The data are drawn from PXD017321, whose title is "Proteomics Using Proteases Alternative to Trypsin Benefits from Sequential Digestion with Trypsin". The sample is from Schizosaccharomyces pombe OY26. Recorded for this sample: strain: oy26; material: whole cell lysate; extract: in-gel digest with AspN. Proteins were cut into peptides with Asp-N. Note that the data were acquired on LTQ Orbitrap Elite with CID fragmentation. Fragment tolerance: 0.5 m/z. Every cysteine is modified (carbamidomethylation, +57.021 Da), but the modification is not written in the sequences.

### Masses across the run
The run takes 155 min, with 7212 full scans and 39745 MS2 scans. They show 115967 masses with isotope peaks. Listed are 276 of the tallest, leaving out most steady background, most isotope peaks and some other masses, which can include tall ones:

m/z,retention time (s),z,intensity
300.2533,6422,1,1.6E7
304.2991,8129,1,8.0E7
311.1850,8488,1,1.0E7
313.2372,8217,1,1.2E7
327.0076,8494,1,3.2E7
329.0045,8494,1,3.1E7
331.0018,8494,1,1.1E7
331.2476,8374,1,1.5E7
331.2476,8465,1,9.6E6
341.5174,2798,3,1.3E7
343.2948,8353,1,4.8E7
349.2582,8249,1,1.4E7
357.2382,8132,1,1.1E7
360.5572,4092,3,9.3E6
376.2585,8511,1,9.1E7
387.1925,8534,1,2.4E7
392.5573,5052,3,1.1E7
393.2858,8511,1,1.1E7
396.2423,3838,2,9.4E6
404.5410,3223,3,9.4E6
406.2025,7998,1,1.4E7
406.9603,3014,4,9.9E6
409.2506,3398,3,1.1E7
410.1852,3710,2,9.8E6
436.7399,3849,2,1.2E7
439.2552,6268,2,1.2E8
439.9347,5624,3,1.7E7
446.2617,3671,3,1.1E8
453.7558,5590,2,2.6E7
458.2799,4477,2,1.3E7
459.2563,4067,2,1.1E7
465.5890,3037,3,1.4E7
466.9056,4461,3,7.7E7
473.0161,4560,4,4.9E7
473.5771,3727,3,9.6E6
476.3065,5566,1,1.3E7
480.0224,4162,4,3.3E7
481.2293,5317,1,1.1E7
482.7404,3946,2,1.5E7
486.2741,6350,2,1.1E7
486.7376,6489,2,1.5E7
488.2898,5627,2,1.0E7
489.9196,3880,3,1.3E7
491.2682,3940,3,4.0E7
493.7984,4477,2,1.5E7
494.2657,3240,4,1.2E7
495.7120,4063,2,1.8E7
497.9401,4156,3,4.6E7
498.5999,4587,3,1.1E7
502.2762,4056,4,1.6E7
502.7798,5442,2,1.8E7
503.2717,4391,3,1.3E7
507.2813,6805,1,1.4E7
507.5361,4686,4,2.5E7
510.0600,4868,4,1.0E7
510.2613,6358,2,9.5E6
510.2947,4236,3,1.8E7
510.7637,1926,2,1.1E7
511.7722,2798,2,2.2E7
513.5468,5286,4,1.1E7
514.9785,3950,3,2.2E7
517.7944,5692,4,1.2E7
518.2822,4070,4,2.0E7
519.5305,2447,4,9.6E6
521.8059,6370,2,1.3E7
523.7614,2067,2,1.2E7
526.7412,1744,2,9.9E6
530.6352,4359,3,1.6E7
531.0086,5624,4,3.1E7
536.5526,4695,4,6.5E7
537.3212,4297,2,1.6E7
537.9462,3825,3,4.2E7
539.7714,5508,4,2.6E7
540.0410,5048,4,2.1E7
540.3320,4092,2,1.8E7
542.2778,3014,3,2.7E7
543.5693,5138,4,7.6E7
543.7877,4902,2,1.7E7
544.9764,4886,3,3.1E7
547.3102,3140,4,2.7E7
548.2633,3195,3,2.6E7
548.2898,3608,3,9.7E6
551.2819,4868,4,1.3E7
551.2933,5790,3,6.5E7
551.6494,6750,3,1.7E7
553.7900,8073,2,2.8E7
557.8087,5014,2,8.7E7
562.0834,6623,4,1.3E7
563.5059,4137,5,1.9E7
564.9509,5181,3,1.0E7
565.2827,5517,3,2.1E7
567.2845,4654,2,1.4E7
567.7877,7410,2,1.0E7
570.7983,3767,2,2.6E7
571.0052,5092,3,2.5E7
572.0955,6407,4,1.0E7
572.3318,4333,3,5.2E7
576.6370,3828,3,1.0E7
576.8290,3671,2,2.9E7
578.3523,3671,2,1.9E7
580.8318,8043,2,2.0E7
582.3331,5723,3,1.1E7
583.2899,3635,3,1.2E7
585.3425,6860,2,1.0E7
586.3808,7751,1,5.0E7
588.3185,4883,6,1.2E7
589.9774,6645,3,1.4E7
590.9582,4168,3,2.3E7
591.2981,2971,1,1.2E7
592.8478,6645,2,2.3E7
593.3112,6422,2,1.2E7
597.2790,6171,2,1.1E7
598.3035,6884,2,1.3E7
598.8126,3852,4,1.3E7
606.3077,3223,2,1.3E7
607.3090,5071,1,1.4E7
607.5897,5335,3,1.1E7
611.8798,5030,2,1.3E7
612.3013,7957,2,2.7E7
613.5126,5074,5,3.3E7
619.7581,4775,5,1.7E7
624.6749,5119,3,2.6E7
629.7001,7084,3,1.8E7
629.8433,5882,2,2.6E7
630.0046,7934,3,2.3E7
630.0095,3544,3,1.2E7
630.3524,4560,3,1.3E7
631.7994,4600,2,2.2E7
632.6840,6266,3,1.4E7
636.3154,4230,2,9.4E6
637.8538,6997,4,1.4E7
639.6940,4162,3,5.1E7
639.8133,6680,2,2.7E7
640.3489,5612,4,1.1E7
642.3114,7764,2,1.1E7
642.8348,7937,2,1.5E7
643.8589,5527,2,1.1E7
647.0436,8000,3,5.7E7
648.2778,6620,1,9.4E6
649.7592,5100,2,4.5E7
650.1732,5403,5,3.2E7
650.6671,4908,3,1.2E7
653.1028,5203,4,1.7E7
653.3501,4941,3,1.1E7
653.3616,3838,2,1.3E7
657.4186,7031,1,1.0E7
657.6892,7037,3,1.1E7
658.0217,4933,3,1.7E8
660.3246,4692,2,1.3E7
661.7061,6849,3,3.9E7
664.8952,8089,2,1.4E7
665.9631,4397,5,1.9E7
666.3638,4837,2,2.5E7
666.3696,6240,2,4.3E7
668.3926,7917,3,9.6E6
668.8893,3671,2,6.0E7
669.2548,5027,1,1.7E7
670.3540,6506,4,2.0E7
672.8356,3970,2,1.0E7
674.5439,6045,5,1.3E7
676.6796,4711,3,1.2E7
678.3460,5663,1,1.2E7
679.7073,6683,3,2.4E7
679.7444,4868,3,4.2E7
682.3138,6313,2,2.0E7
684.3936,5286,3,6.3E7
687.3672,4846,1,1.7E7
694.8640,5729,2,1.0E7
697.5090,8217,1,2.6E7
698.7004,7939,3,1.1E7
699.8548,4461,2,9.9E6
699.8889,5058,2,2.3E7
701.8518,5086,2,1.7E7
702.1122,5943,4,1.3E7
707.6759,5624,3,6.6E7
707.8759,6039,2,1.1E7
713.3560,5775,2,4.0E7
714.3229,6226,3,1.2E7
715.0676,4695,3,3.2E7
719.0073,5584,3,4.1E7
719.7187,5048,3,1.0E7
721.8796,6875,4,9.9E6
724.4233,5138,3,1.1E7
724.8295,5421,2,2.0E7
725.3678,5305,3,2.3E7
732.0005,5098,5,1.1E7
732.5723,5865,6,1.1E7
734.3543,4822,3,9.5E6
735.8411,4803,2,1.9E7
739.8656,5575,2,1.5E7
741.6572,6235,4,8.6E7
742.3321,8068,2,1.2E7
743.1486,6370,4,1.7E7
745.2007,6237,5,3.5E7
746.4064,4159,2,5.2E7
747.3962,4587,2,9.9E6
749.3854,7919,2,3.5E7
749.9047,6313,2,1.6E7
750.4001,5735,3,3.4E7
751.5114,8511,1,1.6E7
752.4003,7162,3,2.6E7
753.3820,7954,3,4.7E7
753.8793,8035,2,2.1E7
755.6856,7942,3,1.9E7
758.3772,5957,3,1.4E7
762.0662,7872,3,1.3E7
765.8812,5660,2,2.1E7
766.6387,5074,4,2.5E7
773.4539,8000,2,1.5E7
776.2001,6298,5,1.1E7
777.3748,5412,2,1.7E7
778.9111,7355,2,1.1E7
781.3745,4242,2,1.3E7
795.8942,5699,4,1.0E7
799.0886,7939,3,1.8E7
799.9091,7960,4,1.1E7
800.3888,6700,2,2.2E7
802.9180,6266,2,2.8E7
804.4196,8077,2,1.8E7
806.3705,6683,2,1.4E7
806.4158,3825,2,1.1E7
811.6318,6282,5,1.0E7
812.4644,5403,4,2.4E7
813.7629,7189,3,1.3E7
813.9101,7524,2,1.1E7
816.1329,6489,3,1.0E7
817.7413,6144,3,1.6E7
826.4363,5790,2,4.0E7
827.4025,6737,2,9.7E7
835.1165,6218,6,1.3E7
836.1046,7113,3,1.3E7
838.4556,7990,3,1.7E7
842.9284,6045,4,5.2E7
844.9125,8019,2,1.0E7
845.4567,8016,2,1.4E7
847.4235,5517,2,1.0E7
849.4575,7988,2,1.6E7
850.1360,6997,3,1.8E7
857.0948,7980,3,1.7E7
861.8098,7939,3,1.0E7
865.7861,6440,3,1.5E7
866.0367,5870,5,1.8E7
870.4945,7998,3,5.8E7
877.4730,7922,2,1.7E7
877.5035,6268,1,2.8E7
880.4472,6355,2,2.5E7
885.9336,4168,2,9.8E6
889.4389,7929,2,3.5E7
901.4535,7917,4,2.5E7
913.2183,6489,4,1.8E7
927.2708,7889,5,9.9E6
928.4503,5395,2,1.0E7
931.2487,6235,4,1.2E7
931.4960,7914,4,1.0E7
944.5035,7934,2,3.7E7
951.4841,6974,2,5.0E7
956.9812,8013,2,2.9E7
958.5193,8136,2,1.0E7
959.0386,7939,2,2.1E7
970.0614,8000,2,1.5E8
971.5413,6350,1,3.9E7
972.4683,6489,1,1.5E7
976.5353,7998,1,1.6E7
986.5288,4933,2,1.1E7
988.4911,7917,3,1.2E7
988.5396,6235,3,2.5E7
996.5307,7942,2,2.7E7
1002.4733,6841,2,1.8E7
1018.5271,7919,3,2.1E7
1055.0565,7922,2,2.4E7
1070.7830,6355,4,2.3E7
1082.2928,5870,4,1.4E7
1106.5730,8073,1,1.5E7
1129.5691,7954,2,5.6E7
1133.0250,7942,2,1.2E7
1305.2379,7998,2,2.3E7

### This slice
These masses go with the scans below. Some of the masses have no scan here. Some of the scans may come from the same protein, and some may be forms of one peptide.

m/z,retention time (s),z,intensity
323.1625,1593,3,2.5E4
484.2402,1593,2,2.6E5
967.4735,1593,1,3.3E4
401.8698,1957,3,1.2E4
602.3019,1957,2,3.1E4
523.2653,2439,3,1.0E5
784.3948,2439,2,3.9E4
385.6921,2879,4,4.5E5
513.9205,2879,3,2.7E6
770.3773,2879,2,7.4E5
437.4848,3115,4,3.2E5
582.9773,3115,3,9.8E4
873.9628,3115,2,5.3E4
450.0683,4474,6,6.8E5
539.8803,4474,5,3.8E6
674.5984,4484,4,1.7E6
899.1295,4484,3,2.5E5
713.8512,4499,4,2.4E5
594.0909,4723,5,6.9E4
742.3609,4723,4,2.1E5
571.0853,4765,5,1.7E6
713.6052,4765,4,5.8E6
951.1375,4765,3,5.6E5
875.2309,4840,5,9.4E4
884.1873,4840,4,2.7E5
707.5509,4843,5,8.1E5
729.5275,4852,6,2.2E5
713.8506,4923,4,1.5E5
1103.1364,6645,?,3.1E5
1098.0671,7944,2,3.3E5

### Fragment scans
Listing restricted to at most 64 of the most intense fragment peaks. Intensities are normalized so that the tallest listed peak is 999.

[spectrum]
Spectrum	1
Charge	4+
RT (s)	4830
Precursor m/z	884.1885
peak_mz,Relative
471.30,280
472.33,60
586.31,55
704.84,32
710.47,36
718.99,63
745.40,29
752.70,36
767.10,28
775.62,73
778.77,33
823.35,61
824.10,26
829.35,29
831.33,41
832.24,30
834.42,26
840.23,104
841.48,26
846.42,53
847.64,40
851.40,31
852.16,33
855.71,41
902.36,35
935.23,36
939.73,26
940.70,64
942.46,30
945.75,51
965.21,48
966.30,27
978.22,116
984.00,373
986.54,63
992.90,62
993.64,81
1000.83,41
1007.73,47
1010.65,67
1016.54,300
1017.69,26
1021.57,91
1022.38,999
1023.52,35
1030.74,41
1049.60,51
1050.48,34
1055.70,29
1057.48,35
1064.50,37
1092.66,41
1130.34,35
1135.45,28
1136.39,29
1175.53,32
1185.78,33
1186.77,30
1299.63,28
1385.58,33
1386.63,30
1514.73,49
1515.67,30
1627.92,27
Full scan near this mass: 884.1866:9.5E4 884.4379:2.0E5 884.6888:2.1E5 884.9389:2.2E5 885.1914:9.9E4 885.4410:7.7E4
Annotation:
y4 471.30
y4 iso1 472.33
b7 745.40
b15(2+) 840.23
b17(2+) 965.21
b9 986.54
y18(2+) 1049.60
b10 1057.48
b11 1185.78
b11 iso1 1186.77
b12 1299.63
Matches: {"DEAESGRIQAKNHLESYAYSLRNSLDDPNLK": "99%"}

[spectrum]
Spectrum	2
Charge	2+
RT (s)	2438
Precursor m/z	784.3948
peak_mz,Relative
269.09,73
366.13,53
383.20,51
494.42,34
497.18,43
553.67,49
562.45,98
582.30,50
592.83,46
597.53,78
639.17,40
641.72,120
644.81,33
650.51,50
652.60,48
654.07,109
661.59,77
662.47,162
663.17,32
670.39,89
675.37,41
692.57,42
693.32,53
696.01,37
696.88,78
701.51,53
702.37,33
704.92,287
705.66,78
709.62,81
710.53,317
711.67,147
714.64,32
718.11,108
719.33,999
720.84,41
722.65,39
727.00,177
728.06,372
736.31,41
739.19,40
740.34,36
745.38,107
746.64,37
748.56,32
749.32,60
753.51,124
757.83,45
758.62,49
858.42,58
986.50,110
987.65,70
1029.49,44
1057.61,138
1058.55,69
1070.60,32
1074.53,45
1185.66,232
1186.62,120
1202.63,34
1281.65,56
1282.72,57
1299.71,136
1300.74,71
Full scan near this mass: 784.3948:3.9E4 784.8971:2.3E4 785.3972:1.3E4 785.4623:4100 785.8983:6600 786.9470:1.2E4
Relative to scan 1, this peptide measures about 1965.95 Da lighter. Recurring here: scan 1's b7, b9, b10, b11 and b12.
Annotation:
y2 269.09
y3 383.20
y4-NH3 494.42
y10(2+) 562.45
y5 582.30
y12(2+) 662.47
y6 710.53
y6 iso1 711.67
y13-H2O(2+) 718.11
b13(2+) 719.33
y13(2+) 727.00
b7 745.38
b8 858.42
b9 986.50
b9 iso1 987.65
b10 1057.61
b10 iso1 1058.55
b11 1185.66
b11 iso1 1186.62
b12-H2O 1281.65
b12-NH3 1282.72
b12 1299.71
b12 iso1 1300.74
Matches: {"DEAESGRIQAKNHL": "98%"}

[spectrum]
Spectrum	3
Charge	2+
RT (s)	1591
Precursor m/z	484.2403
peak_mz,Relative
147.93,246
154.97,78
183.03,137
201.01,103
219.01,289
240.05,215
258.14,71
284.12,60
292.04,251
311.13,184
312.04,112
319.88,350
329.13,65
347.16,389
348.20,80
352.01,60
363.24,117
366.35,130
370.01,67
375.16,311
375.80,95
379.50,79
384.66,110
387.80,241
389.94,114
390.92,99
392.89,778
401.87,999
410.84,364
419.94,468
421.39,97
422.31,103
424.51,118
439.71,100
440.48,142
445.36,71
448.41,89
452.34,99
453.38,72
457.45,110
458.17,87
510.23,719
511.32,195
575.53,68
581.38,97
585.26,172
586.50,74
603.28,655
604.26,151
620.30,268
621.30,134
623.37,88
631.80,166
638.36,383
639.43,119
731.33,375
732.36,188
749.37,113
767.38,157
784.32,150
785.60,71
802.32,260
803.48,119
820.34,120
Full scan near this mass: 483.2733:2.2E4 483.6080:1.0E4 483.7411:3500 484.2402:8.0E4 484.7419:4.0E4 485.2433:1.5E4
Annotation:
y1 147.93
b2-H2O 183.03
b2 201.01
y2 219.01
y5(2+) 319.88
y3-H2O 329.13
y3 347.16
b6(2+) or y6-H2O(2+) 375.16
b7(2+) or y7-H2O(2+) 410.84
y7(2+) 419.94
b4 458.17
y4 510.23
y4 iso1 511.32
b5-H2O 603.28
y5-H2O 620.30
y5 638.36
y5 iso1 639.43
b6-H2O 731.33
b6 749.37
y6 767.38
b7-H2O 802.32
b7-H2O iso1 803.48
b7 820.34
Matches: {"EAEKYKAE": "99%"}

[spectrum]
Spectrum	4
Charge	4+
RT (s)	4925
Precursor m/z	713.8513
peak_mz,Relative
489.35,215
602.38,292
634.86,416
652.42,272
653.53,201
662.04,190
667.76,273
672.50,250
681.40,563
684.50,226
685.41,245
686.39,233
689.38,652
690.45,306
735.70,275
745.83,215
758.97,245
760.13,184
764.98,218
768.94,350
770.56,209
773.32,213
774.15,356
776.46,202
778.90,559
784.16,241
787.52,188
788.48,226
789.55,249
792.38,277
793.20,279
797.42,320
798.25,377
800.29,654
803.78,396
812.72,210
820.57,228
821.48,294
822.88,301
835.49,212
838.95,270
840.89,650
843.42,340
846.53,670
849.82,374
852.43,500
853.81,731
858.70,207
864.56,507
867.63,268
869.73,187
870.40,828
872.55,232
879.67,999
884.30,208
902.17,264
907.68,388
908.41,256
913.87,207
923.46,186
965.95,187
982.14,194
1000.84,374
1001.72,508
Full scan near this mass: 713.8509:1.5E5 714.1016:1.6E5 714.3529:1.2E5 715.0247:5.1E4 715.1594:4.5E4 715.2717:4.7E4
Annotation:
y4 489.35
y5 602.38
y6 689.38
y6 iso1 690.45
b15(2+) or b22(3+) 840.89
y22(3+) 846.53
y7 852.43
y23(3+) 870.40
y8 923.46
b18(2+) 1000.84
Matches: {"DEAESGRIQAKN[Deamidated]HLESYAYSLRNSL": "50%", "DEAESGRIQ[Deamidated]AKNHLESYAYSLRNSL": "30%", "DEAESGR[Deamidated]IQAKNHLESYAYSLRNSL": "5%", "anything else": "15%"}

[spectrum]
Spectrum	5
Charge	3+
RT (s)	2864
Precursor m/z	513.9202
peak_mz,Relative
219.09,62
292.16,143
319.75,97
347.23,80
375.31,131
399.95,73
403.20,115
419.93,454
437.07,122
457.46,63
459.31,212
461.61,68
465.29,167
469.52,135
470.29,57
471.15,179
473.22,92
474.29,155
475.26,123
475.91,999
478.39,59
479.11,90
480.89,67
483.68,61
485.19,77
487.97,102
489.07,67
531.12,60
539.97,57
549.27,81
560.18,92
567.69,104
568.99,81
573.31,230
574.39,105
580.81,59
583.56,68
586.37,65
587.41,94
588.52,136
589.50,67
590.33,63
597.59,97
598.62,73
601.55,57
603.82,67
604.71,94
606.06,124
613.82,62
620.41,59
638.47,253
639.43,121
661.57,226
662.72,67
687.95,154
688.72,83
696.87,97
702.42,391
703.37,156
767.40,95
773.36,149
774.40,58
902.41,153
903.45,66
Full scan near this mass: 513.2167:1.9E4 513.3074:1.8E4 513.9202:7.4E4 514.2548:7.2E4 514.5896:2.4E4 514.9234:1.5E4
Relative to scan 3, this peptide measures about 572.27 Da heavier. Shared peaks include scan 3's y2, y3, y5, y5(2+), y6 and y7(2+). Shifted by that mass: that scan's b2 to 773.36 (b7 here).
Annotation:
y2 219.09
y5(2+) 319.75
y3 347.23
b3 403.20
y7(2+) 419.93
a4 474.29
y12(3+) 475.91
b4-NH3 485.19
b5 573.31
b5 iso1 574.39
b10-H2O(2+) 588.52
b10(2+) 597.59
y5-H2O 620.41
y5 638.47
y5 iso1 639.43
b11(2+) 661.57
b12-H2O(2+) 687.95
b12(2+) 696.87
b6 702.42
b6 iso1 703.37
y6 767.40
b7 773.36
b7 iso1 774.40
b8 902.41
b8 iso1 903.45
Matches: {"DRMVAEAEKYKAE": "98%"}

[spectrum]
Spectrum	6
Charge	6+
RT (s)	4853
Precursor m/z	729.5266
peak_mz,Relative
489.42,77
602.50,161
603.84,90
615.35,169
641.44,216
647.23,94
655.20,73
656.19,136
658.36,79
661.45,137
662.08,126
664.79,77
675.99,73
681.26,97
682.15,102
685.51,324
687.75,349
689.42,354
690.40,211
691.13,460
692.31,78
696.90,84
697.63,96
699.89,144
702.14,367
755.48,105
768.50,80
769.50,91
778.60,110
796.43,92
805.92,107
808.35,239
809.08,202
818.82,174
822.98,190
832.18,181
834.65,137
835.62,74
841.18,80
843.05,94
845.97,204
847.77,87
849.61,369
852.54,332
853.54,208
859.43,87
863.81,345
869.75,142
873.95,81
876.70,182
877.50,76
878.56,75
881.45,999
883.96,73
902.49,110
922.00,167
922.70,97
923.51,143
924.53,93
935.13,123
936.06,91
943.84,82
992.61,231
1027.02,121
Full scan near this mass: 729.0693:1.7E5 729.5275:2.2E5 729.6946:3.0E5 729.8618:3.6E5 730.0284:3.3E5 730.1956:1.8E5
Against scan 5, this peptide measures about 2832.38 Da heavier. The peaks in common include scan 5's b6, b8, b11(2+) and b12(2+).
Annotation:
y4 489.42
y5 602.50
b11(2+) 661.45
y6 689.42
b12(2+) 696.90
b6 702.14
y7 852.54
y7 iso1 853.54
b8 902.49
y8 923.51
y8 iso1 924.53
b18(2+) 1027.02
Matches: {"DRMVAEAEKYKAEDEAESGRIQAKNHLESYAYSLRNSL": "90%"}

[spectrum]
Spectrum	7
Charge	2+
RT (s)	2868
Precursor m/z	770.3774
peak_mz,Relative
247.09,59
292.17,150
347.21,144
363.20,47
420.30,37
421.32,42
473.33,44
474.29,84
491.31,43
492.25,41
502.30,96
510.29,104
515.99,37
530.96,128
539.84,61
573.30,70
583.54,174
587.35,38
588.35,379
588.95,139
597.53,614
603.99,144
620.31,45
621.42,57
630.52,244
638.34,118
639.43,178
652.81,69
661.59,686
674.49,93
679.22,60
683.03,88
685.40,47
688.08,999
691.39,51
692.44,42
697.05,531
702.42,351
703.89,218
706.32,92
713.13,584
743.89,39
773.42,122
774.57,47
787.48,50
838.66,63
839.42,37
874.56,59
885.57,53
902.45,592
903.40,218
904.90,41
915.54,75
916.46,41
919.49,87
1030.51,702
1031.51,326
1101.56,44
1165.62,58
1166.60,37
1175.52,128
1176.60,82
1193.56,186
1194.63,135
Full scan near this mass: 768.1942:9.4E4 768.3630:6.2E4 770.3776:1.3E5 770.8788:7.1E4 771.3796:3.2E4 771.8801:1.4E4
The same neutral mass as scan 5, at another charge and at about the same time. Shared peaks include scan 5's b6, b7, b8, b10(2+), b11(2+), b12(2+), y3 and y5.
Annotation:
y3 347.21
a4 474.29
b4 502.30
y4 510.29
b5 573.30
b10(2+) 597.53
y5-H2O 620.31
y5-NH3 621.42
y5 638.34
b11(2+) 661.59
b6-NH3 685.40
b12(2+) 697.05
b6 702.42
y12-H2O(2+) 703.89
y12(2+) 713.13
b7 773.42
b7 iso1 774.57
b8 902.45
b8 iso1 903.40
b9 1030.51
b9 iso1 1031.51
a10 1165.62
b10-H2O 1175.52
b10-H2O iso1 1176.60
b10 1193.56
b10 iso1 1194.63
Matches: {"DRMVAEAEKYKAE": "99%"}

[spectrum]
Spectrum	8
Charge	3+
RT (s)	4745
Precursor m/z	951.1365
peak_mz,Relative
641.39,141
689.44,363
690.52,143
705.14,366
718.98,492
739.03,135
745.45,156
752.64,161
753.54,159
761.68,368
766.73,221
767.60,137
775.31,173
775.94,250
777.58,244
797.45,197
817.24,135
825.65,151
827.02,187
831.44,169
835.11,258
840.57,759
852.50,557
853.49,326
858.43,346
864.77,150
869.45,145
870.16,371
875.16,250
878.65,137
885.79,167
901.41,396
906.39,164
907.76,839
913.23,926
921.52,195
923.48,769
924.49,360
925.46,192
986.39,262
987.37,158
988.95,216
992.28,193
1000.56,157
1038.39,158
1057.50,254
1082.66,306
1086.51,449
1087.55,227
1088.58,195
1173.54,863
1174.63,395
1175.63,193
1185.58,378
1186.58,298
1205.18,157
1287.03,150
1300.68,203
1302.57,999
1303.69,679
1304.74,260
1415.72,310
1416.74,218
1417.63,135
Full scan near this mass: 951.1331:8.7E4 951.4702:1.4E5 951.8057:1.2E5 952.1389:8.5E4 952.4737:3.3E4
Compared with scan 1, the neutral mass is about 682.34 Da lighter. Shared peaks include that scan's b9, b10 and b11.
Annotation:
b12-H2O(2+) 641.39
y6 689.44
y6 iso1 690.52
b13(2+) 718.98
b14(2+) 775.31
y7 852.50
y7 iso1 853.49
b8 858.43
y23(3+) 870.16
b24(3+) 907.76
y8 923.48
y8 iso1 924.49
b9 986.39
b9 iso1 987.37
b18(2+) 1000.56
b10 1057.50
y9 1086.51
y9 iso1 1087.55
y10 1173.54
y10 iso1 1174.63
b11 1185.58
b11 iso1 1186.58
y11 1302.57
y11 iso1 1303.69
y12 1415.72
y12 iso1 1416.74
Matches: {"DEAESGRIQAKNHLESYAYSLRNSL": "99%"}

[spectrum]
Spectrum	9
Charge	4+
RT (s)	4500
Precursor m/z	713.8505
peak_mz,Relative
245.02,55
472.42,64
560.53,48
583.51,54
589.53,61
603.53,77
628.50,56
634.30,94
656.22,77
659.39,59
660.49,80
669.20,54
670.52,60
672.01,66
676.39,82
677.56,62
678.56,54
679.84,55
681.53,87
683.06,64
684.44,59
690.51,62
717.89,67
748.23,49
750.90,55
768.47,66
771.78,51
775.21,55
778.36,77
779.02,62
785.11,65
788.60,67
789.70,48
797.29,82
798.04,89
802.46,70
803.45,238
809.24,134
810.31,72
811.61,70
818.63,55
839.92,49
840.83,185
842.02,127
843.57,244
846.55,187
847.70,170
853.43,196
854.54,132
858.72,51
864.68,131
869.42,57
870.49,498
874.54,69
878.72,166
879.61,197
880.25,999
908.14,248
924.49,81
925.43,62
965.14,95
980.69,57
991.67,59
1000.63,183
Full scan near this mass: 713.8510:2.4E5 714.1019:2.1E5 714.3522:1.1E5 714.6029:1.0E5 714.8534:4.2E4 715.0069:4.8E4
Relative to scan 8, the neutral mass is about 0.99 Da heavier. Recurring here: that scan's b18(2+), b24(3+) and y23(3+).
Annotation:
b2 245.02
y6 690.51
y21(3+) 803.45
b15(2+) 839.92
y22(3+) 846.55
y7 853.43
y7 iso1 854.54
y23(3+) 870.49
b24(3+) 908.14
y8 924.49
b17(2+) 965.14
b18(2+) 1000.63
Matches: {"DEAESGRIQAKNHLESYAYSLRN[Deamidated]SL": "75%", "DEAESGRIQAKNHLESYAYSLR[Deamidated]NSL": "15%"}

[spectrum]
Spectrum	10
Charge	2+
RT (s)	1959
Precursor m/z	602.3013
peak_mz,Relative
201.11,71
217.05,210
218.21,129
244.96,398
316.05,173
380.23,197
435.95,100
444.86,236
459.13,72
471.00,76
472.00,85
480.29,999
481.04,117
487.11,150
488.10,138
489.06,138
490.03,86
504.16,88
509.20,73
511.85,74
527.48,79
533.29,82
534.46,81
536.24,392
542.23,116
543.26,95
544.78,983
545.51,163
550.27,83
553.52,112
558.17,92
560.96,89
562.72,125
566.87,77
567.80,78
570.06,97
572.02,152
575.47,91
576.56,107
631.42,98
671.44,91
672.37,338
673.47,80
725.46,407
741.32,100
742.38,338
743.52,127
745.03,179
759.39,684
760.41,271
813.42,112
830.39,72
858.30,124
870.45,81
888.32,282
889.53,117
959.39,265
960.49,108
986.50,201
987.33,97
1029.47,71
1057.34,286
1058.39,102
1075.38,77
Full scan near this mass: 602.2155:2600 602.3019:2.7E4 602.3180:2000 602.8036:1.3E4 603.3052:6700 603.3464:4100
Against scan 2, this peptide measures about 364.19 Da lighter. Recurring here: that scan's b7, b8, b9 and b10. Shifted by that mass, divided by the ion's charge: that scan's y10(2+) to 380.23 (y7(2+) here), y12(2+) to 480.29 (y9(2+) here), y13(2+) to 544.78 (y10(2+) here).
Annotation:
y2-NH3 201.11
a2 217.05
b2 244.96
b3 316.05
y7(2+) 380.23
b4 or y8(2+) 444.86
y4 459.13
y9(2+) 480.29
y10(2+) 544.78
y6 672.37
y6 iso1 673.47
y7-H2O 741.32
b7 745.03
y7 759.39
y7 iso1 760.41
a8 830.39
b8 858.30
y8 888.32
y9 959.39
y9 iso1 960.49
b9 986.50
b9 iso1 987.33
a10 1029.47
b10 1057.34
b10 iso1 1058.39
Matches: {"DEAESGRIQAK": "99%"}

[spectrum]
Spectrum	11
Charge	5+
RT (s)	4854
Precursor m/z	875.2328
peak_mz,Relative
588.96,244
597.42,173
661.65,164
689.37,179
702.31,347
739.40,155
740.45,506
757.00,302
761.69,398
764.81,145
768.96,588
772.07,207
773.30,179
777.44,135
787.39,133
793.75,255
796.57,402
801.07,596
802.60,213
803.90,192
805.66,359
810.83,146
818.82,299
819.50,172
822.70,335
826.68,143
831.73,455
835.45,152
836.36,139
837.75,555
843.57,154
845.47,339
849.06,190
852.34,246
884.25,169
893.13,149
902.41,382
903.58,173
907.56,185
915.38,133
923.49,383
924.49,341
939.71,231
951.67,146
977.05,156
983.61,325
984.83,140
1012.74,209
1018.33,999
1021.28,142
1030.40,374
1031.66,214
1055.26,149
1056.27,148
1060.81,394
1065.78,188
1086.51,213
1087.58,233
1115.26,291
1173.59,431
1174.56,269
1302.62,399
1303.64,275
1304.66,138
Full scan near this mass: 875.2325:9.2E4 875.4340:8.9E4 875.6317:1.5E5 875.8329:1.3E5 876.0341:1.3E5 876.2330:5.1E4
Same neutral mass as scan 6, at another charge and at about the same time. Recurring here: that scan's b6, b8, y6, y7 and y8.
Annotation:
b10(2+) 597.42
y6 689.37
b6 702.31
y7-NH3 835.45
y7 852.34
b8 902.41
b8 iso1 903.58
y8 923.49
b17(2+) 983.61
b9 1030.40
y28(3+) 1060.81
y9 1086.51
y10 1173.59
y10 iso1 1174.56
y11 1302.62
Matches: {"DRMVAEAEKYKAEDEAESGRIQAKNHLESYAYSLRNSL": "99%"}

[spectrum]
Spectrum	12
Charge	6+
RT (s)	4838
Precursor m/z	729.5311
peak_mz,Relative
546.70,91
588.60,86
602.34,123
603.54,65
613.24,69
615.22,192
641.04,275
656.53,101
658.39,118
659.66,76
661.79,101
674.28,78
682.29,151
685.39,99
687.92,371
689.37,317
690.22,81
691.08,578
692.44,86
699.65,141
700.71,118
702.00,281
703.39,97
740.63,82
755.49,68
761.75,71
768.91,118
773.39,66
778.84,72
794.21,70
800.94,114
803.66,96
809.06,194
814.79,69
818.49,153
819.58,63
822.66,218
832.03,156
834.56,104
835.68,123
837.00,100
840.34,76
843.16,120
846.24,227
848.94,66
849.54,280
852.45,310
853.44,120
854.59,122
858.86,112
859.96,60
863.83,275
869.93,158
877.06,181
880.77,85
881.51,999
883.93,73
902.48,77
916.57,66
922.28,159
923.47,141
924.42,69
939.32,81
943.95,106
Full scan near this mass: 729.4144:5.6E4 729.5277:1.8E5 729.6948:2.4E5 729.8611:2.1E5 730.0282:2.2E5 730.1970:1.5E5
The same neutral mass as scan 11, in a different charge state and at about the same time. Shared peaks include that scan's b8, y6, y7 and y8.
Annotation:
y5 602.34
y5 iso1 603.54
a6 674.28
y6 689.37
y6 iso1 690.22
b7 773.39
y7 852.45
y7 iso1 853.44
b8 902.48
y8 923.47
y8 iso1 924.42
Matches: {"DRMVAEAEKYKAEDEAESGRIQAKNHLESYAYSLRNSL": "90%"}

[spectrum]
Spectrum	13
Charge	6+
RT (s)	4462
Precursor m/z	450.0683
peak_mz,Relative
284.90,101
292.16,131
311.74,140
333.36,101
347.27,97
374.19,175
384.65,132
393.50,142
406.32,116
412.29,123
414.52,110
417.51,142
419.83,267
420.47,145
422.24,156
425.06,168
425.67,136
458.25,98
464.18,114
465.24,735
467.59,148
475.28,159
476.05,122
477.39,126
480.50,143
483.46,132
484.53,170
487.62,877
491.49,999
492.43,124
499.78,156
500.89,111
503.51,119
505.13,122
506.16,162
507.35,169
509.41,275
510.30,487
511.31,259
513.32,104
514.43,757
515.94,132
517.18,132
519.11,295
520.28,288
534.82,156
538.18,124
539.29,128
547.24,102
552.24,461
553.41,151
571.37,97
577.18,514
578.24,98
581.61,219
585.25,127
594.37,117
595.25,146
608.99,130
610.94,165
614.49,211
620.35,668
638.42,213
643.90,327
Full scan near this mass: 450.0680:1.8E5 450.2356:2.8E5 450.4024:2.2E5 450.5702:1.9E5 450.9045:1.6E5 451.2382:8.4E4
Relative to scan 7, the neutral mass is about 1155.63 Da heavier. The peaks in common include scan 7's y3, y4 and y5.
Annotation:
y3 347.27
y4 510.30
b15(3+) 577.18
b16(3+) or y5-H2O 620.35
y5 638.42
b17(3+) 643.90
Matches: {"DKGRLSKEEIDRMVAEAEKYKAE": "99%"}

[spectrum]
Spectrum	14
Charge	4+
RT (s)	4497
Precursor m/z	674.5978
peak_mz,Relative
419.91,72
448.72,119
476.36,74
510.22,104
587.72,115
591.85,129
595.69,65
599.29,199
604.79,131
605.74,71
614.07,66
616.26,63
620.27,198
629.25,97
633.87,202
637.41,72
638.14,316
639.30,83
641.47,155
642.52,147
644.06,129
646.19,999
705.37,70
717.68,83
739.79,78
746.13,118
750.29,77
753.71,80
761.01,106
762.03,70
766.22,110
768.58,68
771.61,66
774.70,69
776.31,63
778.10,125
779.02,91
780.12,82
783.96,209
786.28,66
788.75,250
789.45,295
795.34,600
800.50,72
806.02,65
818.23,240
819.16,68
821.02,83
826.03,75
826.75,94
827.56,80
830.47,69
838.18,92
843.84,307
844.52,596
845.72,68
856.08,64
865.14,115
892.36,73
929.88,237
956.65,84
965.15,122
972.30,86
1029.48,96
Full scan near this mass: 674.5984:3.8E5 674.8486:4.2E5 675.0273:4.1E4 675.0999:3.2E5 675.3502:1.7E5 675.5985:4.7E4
Annotation:
y4 510.22
y5-H2O or b16(3+) 620.27
y5 or y16(3+) 638.14
b20(3+) 783.96
b21(3+) or y14(2+) 826.75
b15(2+) 865.14
b16(2+) 929.88
b17(2+) 965.15
b18(2+) 1029.48
Matches: {"DKGRLSKEEIDRMVAEAEKYKAE": "99%"}

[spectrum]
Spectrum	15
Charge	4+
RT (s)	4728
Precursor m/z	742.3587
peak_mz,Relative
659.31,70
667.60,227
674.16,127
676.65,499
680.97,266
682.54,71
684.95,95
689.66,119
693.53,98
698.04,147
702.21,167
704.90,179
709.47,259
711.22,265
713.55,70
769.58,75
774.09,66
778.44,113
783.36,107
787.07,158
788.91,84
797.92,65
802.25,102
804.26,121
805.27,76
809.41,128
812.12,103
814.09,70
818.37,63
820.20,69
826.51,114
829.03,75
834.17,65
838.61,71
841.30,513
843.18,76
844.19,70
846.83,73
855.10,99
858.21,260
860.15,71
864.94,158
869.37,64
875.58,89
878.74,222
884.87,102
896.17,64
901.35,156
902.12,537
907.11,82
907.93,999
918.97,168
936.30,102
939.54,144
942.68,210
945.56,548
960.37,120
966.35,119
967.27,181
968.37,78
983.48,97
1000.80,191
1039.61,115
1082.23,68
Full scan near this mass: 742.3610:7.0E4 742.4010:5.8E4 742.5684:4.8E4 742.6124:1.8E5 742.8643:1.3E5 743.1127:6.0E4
Against scan 8, the neutral mass is about 115.02 Da heavier. The peaks in common include that scan's b8. Moved by the same mass: that scan's y6 to 804.26 (y7 here), y7 to 967.27 (y8 here).
Annotation:
y7 804.26
y7 iso1 805.27
y22(3+) or b8-NH3 841.30
b8 858.21
y8 967.27
Matches: {"DEAESGRIQAKNHLESYAYSLRNSLD": "90%"}

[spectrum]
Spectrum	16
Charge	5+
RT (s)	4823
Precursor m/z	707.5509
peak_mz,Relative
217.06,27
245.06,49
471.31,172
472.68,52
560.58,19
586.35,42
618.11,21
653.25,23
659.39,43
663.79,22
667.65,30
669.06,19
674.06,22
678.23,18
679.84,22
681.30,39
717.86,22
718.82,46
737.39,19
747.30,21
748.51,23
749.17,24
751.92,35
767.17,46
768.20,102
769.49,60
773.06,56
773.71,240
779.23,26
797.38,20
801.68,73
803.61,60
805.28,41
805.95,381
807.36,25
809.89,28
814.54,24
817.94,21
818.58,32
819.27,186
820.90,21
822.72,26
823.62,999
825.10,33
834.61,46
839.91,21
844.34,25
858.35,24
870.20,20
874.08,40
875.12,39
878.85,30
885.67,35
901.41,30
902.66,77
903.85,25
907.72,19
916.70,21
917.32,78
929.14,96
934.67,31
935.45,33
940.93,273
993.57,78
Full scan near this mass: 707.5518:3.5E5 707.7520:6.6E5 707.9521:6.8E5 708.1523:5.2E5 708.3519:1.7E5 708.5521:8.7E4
Annotation:
a2 217.06
b2 245.06
y4 471.31
y13(2+) 768.20
y7 814.54
b8 858.35
y8 901.41
Matches: {"DEAESGRIQAKNHLESYAYSLRNSLDDPNLK": "90%"}

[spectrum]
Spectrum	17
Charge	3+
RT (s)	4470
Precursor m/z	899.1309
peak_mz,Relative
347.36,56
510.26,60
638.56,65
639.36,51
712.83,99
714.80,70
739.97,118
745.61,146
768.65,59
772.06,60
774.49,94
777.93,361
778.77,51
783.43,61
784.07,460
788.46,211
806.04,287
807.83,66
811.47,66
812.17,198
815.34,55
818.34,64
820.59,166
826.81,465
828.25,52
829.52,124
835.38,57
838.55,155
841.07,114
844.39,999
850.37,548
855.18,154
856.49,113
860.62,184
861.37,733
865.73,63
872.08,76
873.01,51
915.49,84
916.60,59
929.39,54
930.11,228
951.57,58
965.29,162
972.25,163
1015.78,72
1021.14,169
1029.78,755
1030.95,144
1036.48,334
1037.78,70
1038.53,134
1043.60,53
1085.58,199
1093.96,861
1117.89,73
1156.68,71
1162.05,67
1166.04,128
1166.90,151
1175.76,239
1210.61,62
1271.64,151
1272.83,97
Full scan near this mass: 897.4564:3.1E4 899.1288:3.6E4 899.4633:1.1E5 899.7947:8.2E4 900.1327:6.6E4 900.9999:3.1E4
The same neutral mass as scan 14, at another charge and at about the same time. The peaks in common include that scan's b16(2+), b17(2+), b18(2+), b20(3+) and y4.
Annotation:
y3 347.36
y4 510.26
y12(2+) 712.83
b20(3+) 784.07
y14(2+) or b21(3+) 826.81
b14(2+) 829.52
y7 838.55
b22(3+) 850.37
b16(2+) 929.39
b17(2+) 965.29
b18(2+) 1029.78
y9 1038.53
b9 1043.60
b19(2+) 1093.96
b10 1156.68
b20-H2O(2+) 1166.04
b11 1271.64
b11 iso1 1272.83
Matches: {"DKGRLSKEEIDRMVAEAEKYKAE": "90%"}

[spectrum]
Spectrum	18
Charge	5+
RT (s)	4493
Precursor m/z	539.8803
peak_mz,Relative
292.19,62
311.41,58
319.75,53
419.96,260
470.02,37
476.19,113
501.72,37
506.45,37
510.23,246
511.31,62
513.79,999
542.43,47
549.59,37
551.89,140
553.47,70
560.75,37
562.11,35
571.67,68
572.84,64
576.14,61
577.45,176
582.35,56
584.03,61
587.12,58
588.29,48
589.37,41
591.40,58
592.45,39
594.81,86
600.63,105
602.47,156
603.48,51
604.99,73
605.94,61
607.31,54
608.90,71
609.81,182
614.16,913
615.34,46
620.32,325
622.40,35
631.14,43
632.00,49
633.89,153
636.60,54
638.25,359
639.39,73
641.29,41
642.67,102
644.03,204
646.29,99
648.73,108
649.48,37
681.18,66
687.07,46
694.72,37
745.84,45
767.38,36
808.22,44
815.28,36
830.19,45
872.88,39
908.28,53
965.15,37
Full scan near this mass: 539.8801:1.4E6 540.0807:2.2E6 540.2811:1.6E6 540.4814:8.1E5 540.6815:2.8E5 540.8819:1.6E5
The same neutral mass as scan 13, in a different charge state. Shared peaks include scan 13's b17(3+), y4 and y5.
Annotation:
y7(2+) 419.96
y4 510.23
y4 iso1 511.31
y14(3+) 551.89
y15(3+) 594.81
b16(3+) or y5-H2O 620.32
y5 638.25
b17(3+) 644.03
Matches: {"DKGRLSKEEIDRMVAEAEKYKAE": "99%"}

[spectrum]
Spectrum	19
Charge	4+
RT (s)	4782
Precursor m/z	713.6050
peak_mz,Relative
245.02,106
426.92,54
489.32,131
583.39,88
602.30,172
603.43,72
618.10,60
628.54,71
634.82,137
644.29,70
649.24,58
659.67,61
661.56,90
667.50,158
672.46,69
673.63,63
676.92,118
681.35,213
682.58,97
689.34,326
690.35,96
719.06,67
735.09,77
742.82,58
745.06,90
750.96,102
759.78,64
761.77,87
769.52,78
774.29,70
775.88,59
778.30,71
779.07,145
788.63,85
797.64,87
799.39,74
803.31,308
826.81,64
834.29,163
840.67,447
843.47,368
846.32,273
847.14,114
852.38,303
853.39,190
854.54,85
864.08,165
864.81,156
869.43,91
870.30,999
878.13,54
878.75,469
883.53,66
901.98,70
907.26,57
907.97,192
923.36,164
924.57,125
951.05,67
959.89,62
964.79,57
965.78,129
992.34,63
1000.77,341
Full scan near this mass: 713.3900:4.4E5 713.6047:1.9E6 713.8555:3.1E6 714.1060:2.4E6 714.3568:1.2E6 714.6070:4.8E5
The same neutral mass as scan 8, at another charge. The peaks in common include that scan's b18(2+), y6, y7 and y8.
Annotation:
b2 245.02
y4 489.32
y5 602.30
y5 iso1 603.43
b18(3+) 667.50
y6 689.34
y6 iso1 690.35
b20(3+) 750.96
b21(3+) 788.63
y21(3+) 803.31
b22(3+) 840.67
y22(3+) 846.32
y7 852.38
y7 iso1 853.39
b23(3+) 878.75
b16(2+) 883.53
y8 923.36
b18(2+) 1000.77
Matches: {"DEAESGRIQAKNHLESYAYSLRNSL": "99%"}

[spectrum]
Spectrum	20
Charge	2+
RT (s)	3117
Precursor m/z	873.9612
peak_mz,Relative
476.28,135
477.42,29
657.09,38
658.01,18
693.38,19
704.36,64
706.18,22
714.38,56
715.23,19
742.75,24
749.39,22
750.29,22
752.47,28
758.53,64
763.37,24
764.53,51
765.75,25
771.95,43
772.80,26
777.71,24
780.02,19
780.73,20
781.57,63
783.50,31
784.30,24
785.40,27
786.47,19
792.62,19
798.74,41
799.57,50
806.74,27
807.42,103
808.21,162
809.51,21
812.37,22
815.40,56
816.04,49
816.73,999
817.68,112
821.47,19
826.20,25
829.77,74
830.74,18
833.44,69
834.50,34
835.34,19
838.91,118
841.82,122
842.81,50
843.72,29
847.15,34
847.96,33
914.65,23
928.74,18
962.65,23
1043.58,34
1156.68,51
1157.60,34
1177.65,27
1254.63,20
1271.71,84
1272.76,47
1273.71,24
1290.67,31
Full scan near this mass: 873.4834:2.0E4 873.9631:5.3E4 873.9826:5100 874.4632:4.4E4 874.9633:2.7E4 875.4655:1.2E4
Compared with scan 17, this peptide measures about 948.46 Da lighter. The peaks in common include that scan's b9, b10 and b11.
Annotation:
y4 476.28
y4 iso1 477.42
y6 704.36
b7 785.40
y14-H2O(2+) 807.42
y7-H2O 815.40
y14(2+) 816.73
y7 833.44
y7 iso1 834.50
b8 914.65
b9 1043.58
b10 1156.68
b10 iso1 1157.60
y10 1177.65
b11-NH3 1254.63
b11 1271.71
y11 1290.67
Matches: {"DKGRLSKEEIDRMVA": "99%"}

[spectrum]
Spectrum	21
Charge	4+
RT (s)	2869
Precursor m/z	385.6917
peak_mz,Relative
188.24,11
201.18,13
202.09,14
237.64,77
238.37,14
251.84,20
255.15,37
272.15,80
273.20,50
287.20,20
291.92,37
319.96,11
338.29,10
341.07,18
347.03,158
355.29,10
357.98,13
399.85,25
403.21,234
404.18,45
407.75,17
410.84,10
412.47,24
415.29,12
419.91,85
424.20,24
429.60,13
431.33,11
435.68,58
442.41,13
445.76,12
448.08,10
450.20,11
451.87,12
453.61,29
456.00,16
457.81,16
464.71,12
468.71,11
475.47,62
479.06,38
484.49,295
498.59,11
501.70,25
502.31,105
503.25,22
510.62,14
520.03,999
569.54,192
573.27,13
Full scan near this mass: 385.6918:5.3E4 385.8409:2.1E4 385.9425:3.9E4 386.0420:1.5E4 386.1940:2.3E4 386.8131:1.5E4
Annotation:
b2-NH3 255.15
b2 272.15
b5(2+) 287.20
y3 or y9(3+) 347.03
b3 403.21
b3 iso1 404.18
y7(2+) 419.91
y8(2+) 484.49
b4 502.31
b4 iso1 503.25
y9(2+) 520.03
y10(2+) 569.54
Matches: {"DRMVAEAEKYKAE": "99%"}

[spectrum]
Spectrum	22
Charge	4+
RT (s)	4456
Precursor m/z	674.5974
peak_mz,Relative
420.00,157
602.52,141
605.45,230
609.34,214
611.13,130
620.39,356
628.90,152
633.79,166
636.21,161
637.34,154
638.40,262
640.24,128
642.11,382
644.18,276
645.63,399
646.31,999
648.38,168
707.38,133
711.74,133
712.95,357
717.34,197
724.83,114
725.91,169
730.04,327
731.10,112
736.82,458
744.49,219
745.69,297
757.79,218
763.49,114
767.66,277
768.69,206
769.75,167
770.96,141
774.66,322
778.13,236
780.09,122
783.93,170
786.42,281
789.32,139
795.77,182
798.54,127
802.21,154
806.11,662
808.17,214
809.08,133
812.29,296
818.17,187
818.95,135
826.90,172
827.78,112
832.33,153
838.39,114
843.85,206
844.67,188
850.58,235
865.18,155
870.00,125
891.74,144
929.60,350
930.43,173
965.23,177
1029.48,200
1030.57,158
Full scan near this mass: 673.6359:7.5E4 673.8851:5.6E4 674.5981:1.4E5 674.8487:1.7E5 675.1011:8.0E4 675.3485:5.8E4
The same precursor as scan 14. Shared peaks include that scan's b15(2+), b16(2+), b17(2+) and b18(2+).
Annotation:
b16(3+) or y5-H2O 620.39
y5 638.40
y12(2+) 712.95
b13(2+) 780.09
y14(2+) 826.90
y7 838.39
b15(2+) 865.18
y15(2+) 891.74
b16(2+) 929.60
b17(2+) 965.23
b18(2+) 1029.48
Matches: {"DKGRLSKEEIDRMVAEAEKYKAE": "99%"}

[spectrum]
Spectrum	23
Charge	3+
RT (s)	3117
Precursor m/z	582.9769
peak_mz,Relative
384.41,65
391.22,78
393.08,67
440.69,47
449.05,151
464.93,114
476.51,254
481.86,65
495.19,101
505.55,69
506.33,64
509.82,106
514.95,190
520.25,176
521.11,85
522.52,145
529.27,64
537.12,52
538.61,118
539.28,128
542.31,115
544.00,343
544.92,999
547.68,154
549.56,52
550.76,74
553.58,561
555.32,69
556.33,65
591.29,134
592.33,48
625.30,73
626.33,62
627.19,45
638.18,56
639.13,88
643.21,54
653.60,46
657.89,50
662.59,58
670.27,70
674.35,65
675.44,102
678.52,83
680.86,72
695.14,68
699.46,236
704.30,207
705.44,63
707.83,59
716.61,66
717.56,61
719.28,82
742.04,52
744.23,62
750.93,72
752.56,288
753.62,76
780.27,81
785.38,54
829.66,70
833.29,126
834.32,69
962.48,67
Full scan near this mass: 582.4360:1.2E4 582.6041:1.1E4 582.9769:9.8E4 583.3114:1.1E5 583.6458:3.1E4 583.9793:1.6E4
Same neutral mass as scan 20, in a different charge state and at about the same time. The peaks in common include scan 20's b7, y6 and y7.
Annotation:
y8(2+) 481.86
b9(2+) 522.52
a5 542.31
y14(3+) 544.92
b14(3+) 553.58
y5 591.29
y5 iso1 592.33
y6 704.30
y6 iso1 705.44
y13(2+) 752.56
b13(2+) 780.27
b7 785.38
y7 833.29
y7 iso1 834.32
y8 962.48
Matches: {"DKGRLSKEEIDRMVA": "99%"}

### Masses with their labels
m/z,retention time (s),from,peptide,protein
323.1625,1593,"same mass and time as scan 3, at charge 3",EAEKYKAE,ssa2 (or a close relative)
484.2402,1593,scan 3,EAEKYKAE,ssa2 (or a close relative)
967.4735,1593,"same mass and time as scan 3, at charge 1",EAEKYKAE,ssa2 (or a close relative)
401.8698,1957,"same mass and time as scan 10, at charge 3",DEAESGRIQAK,ssa2
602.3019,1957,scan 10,DEAESGRIQAK,ssa2
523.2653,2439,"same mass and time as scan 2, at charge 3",DEAESGRIQAKNHL,ssa2
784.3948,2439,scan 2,DEAESGRIQAKNHL,ssa2
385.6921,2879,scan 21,DRMVAEAEKYKAE,ssa2
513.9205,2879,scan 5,DRMVAEAEKYKAE,ssa2
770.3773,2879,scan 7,DRMVAEAEKYKAE,ssa2
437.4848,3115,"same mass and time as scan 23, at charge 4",DKGRLSKEEIDRMVA,ssa2
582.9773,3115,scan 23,DKGRLSKEEIDRMVA,ssa2
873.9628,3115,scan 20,DKGRLSKEEIDRMVA,ssa2
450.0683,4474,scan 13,DKGRLSKEEIDRMVAEAEKYKAE,ssa2
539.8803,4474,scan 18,DKGRLSKEEIDRMVAEAEKYKAE,ssa2
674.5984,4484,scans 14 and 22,DKGRLSKEEIDRMVAEAEKYKAE,ssa2
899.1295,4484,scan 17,DKGRLSKEEIDRMVAEAEKYKAE,ssa2
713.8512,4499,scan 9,DEAESGRIQAKNHLESYAYSLRN[Deamidated]SL (site uncertain),ssa2
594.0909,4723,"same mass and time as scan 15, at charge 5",DEAESGRIQAKNHLESYAYSLRNSLD,ssa2
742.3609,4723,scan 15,DEAESGRIQAKNHLESYAYSLRNSLD,ssa2
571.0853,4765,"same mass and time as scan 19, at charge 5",DEAESGRIQAKNHLESYAYSLRNSL,ssa2
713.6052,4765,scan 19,DEAESGRIQAKNHLESYAYSLRNSL,ssa2
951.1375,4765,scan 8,DEAESGRIQAKNHLESYAYSLRNSL,ssa2
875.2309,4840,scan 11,DRMVAEAEKYKAEDEAESGRIQAKNHLESYAYSLRNSL,ssa2
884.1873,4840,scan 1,DEAESGRIQAKNHLESYAYSLRNSLDDPNLK,ssa2
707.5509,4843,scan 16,DEAESGRIQAKNHLESYAYSLRNSLDDPNLK,ssa2
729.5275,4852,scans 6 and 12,DRMVAEAEKYKAEDEAESGRIQAKNHLESYAYSLRNSL,ssa2
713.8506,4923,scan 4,DEAESGRIQAKN[Deamidated]HLESYAYSLRNSL (site uncertain),ssa2
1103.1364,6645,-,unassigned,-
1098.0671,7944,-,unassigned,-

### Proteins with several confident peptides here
- Scans 1, 2, 3, 4, 5, 6, 7, 8, 9, 10, 11, 12, 13, 14, 15, 16, 17, 18, 19, 20, 21, 22 and 23: 10 peptides of Probable heat shock protein ssa2 (ssa2, O59855). These scans cover residues 504-557 of its 647 residues. 1 of the peptides could also come from a close relative.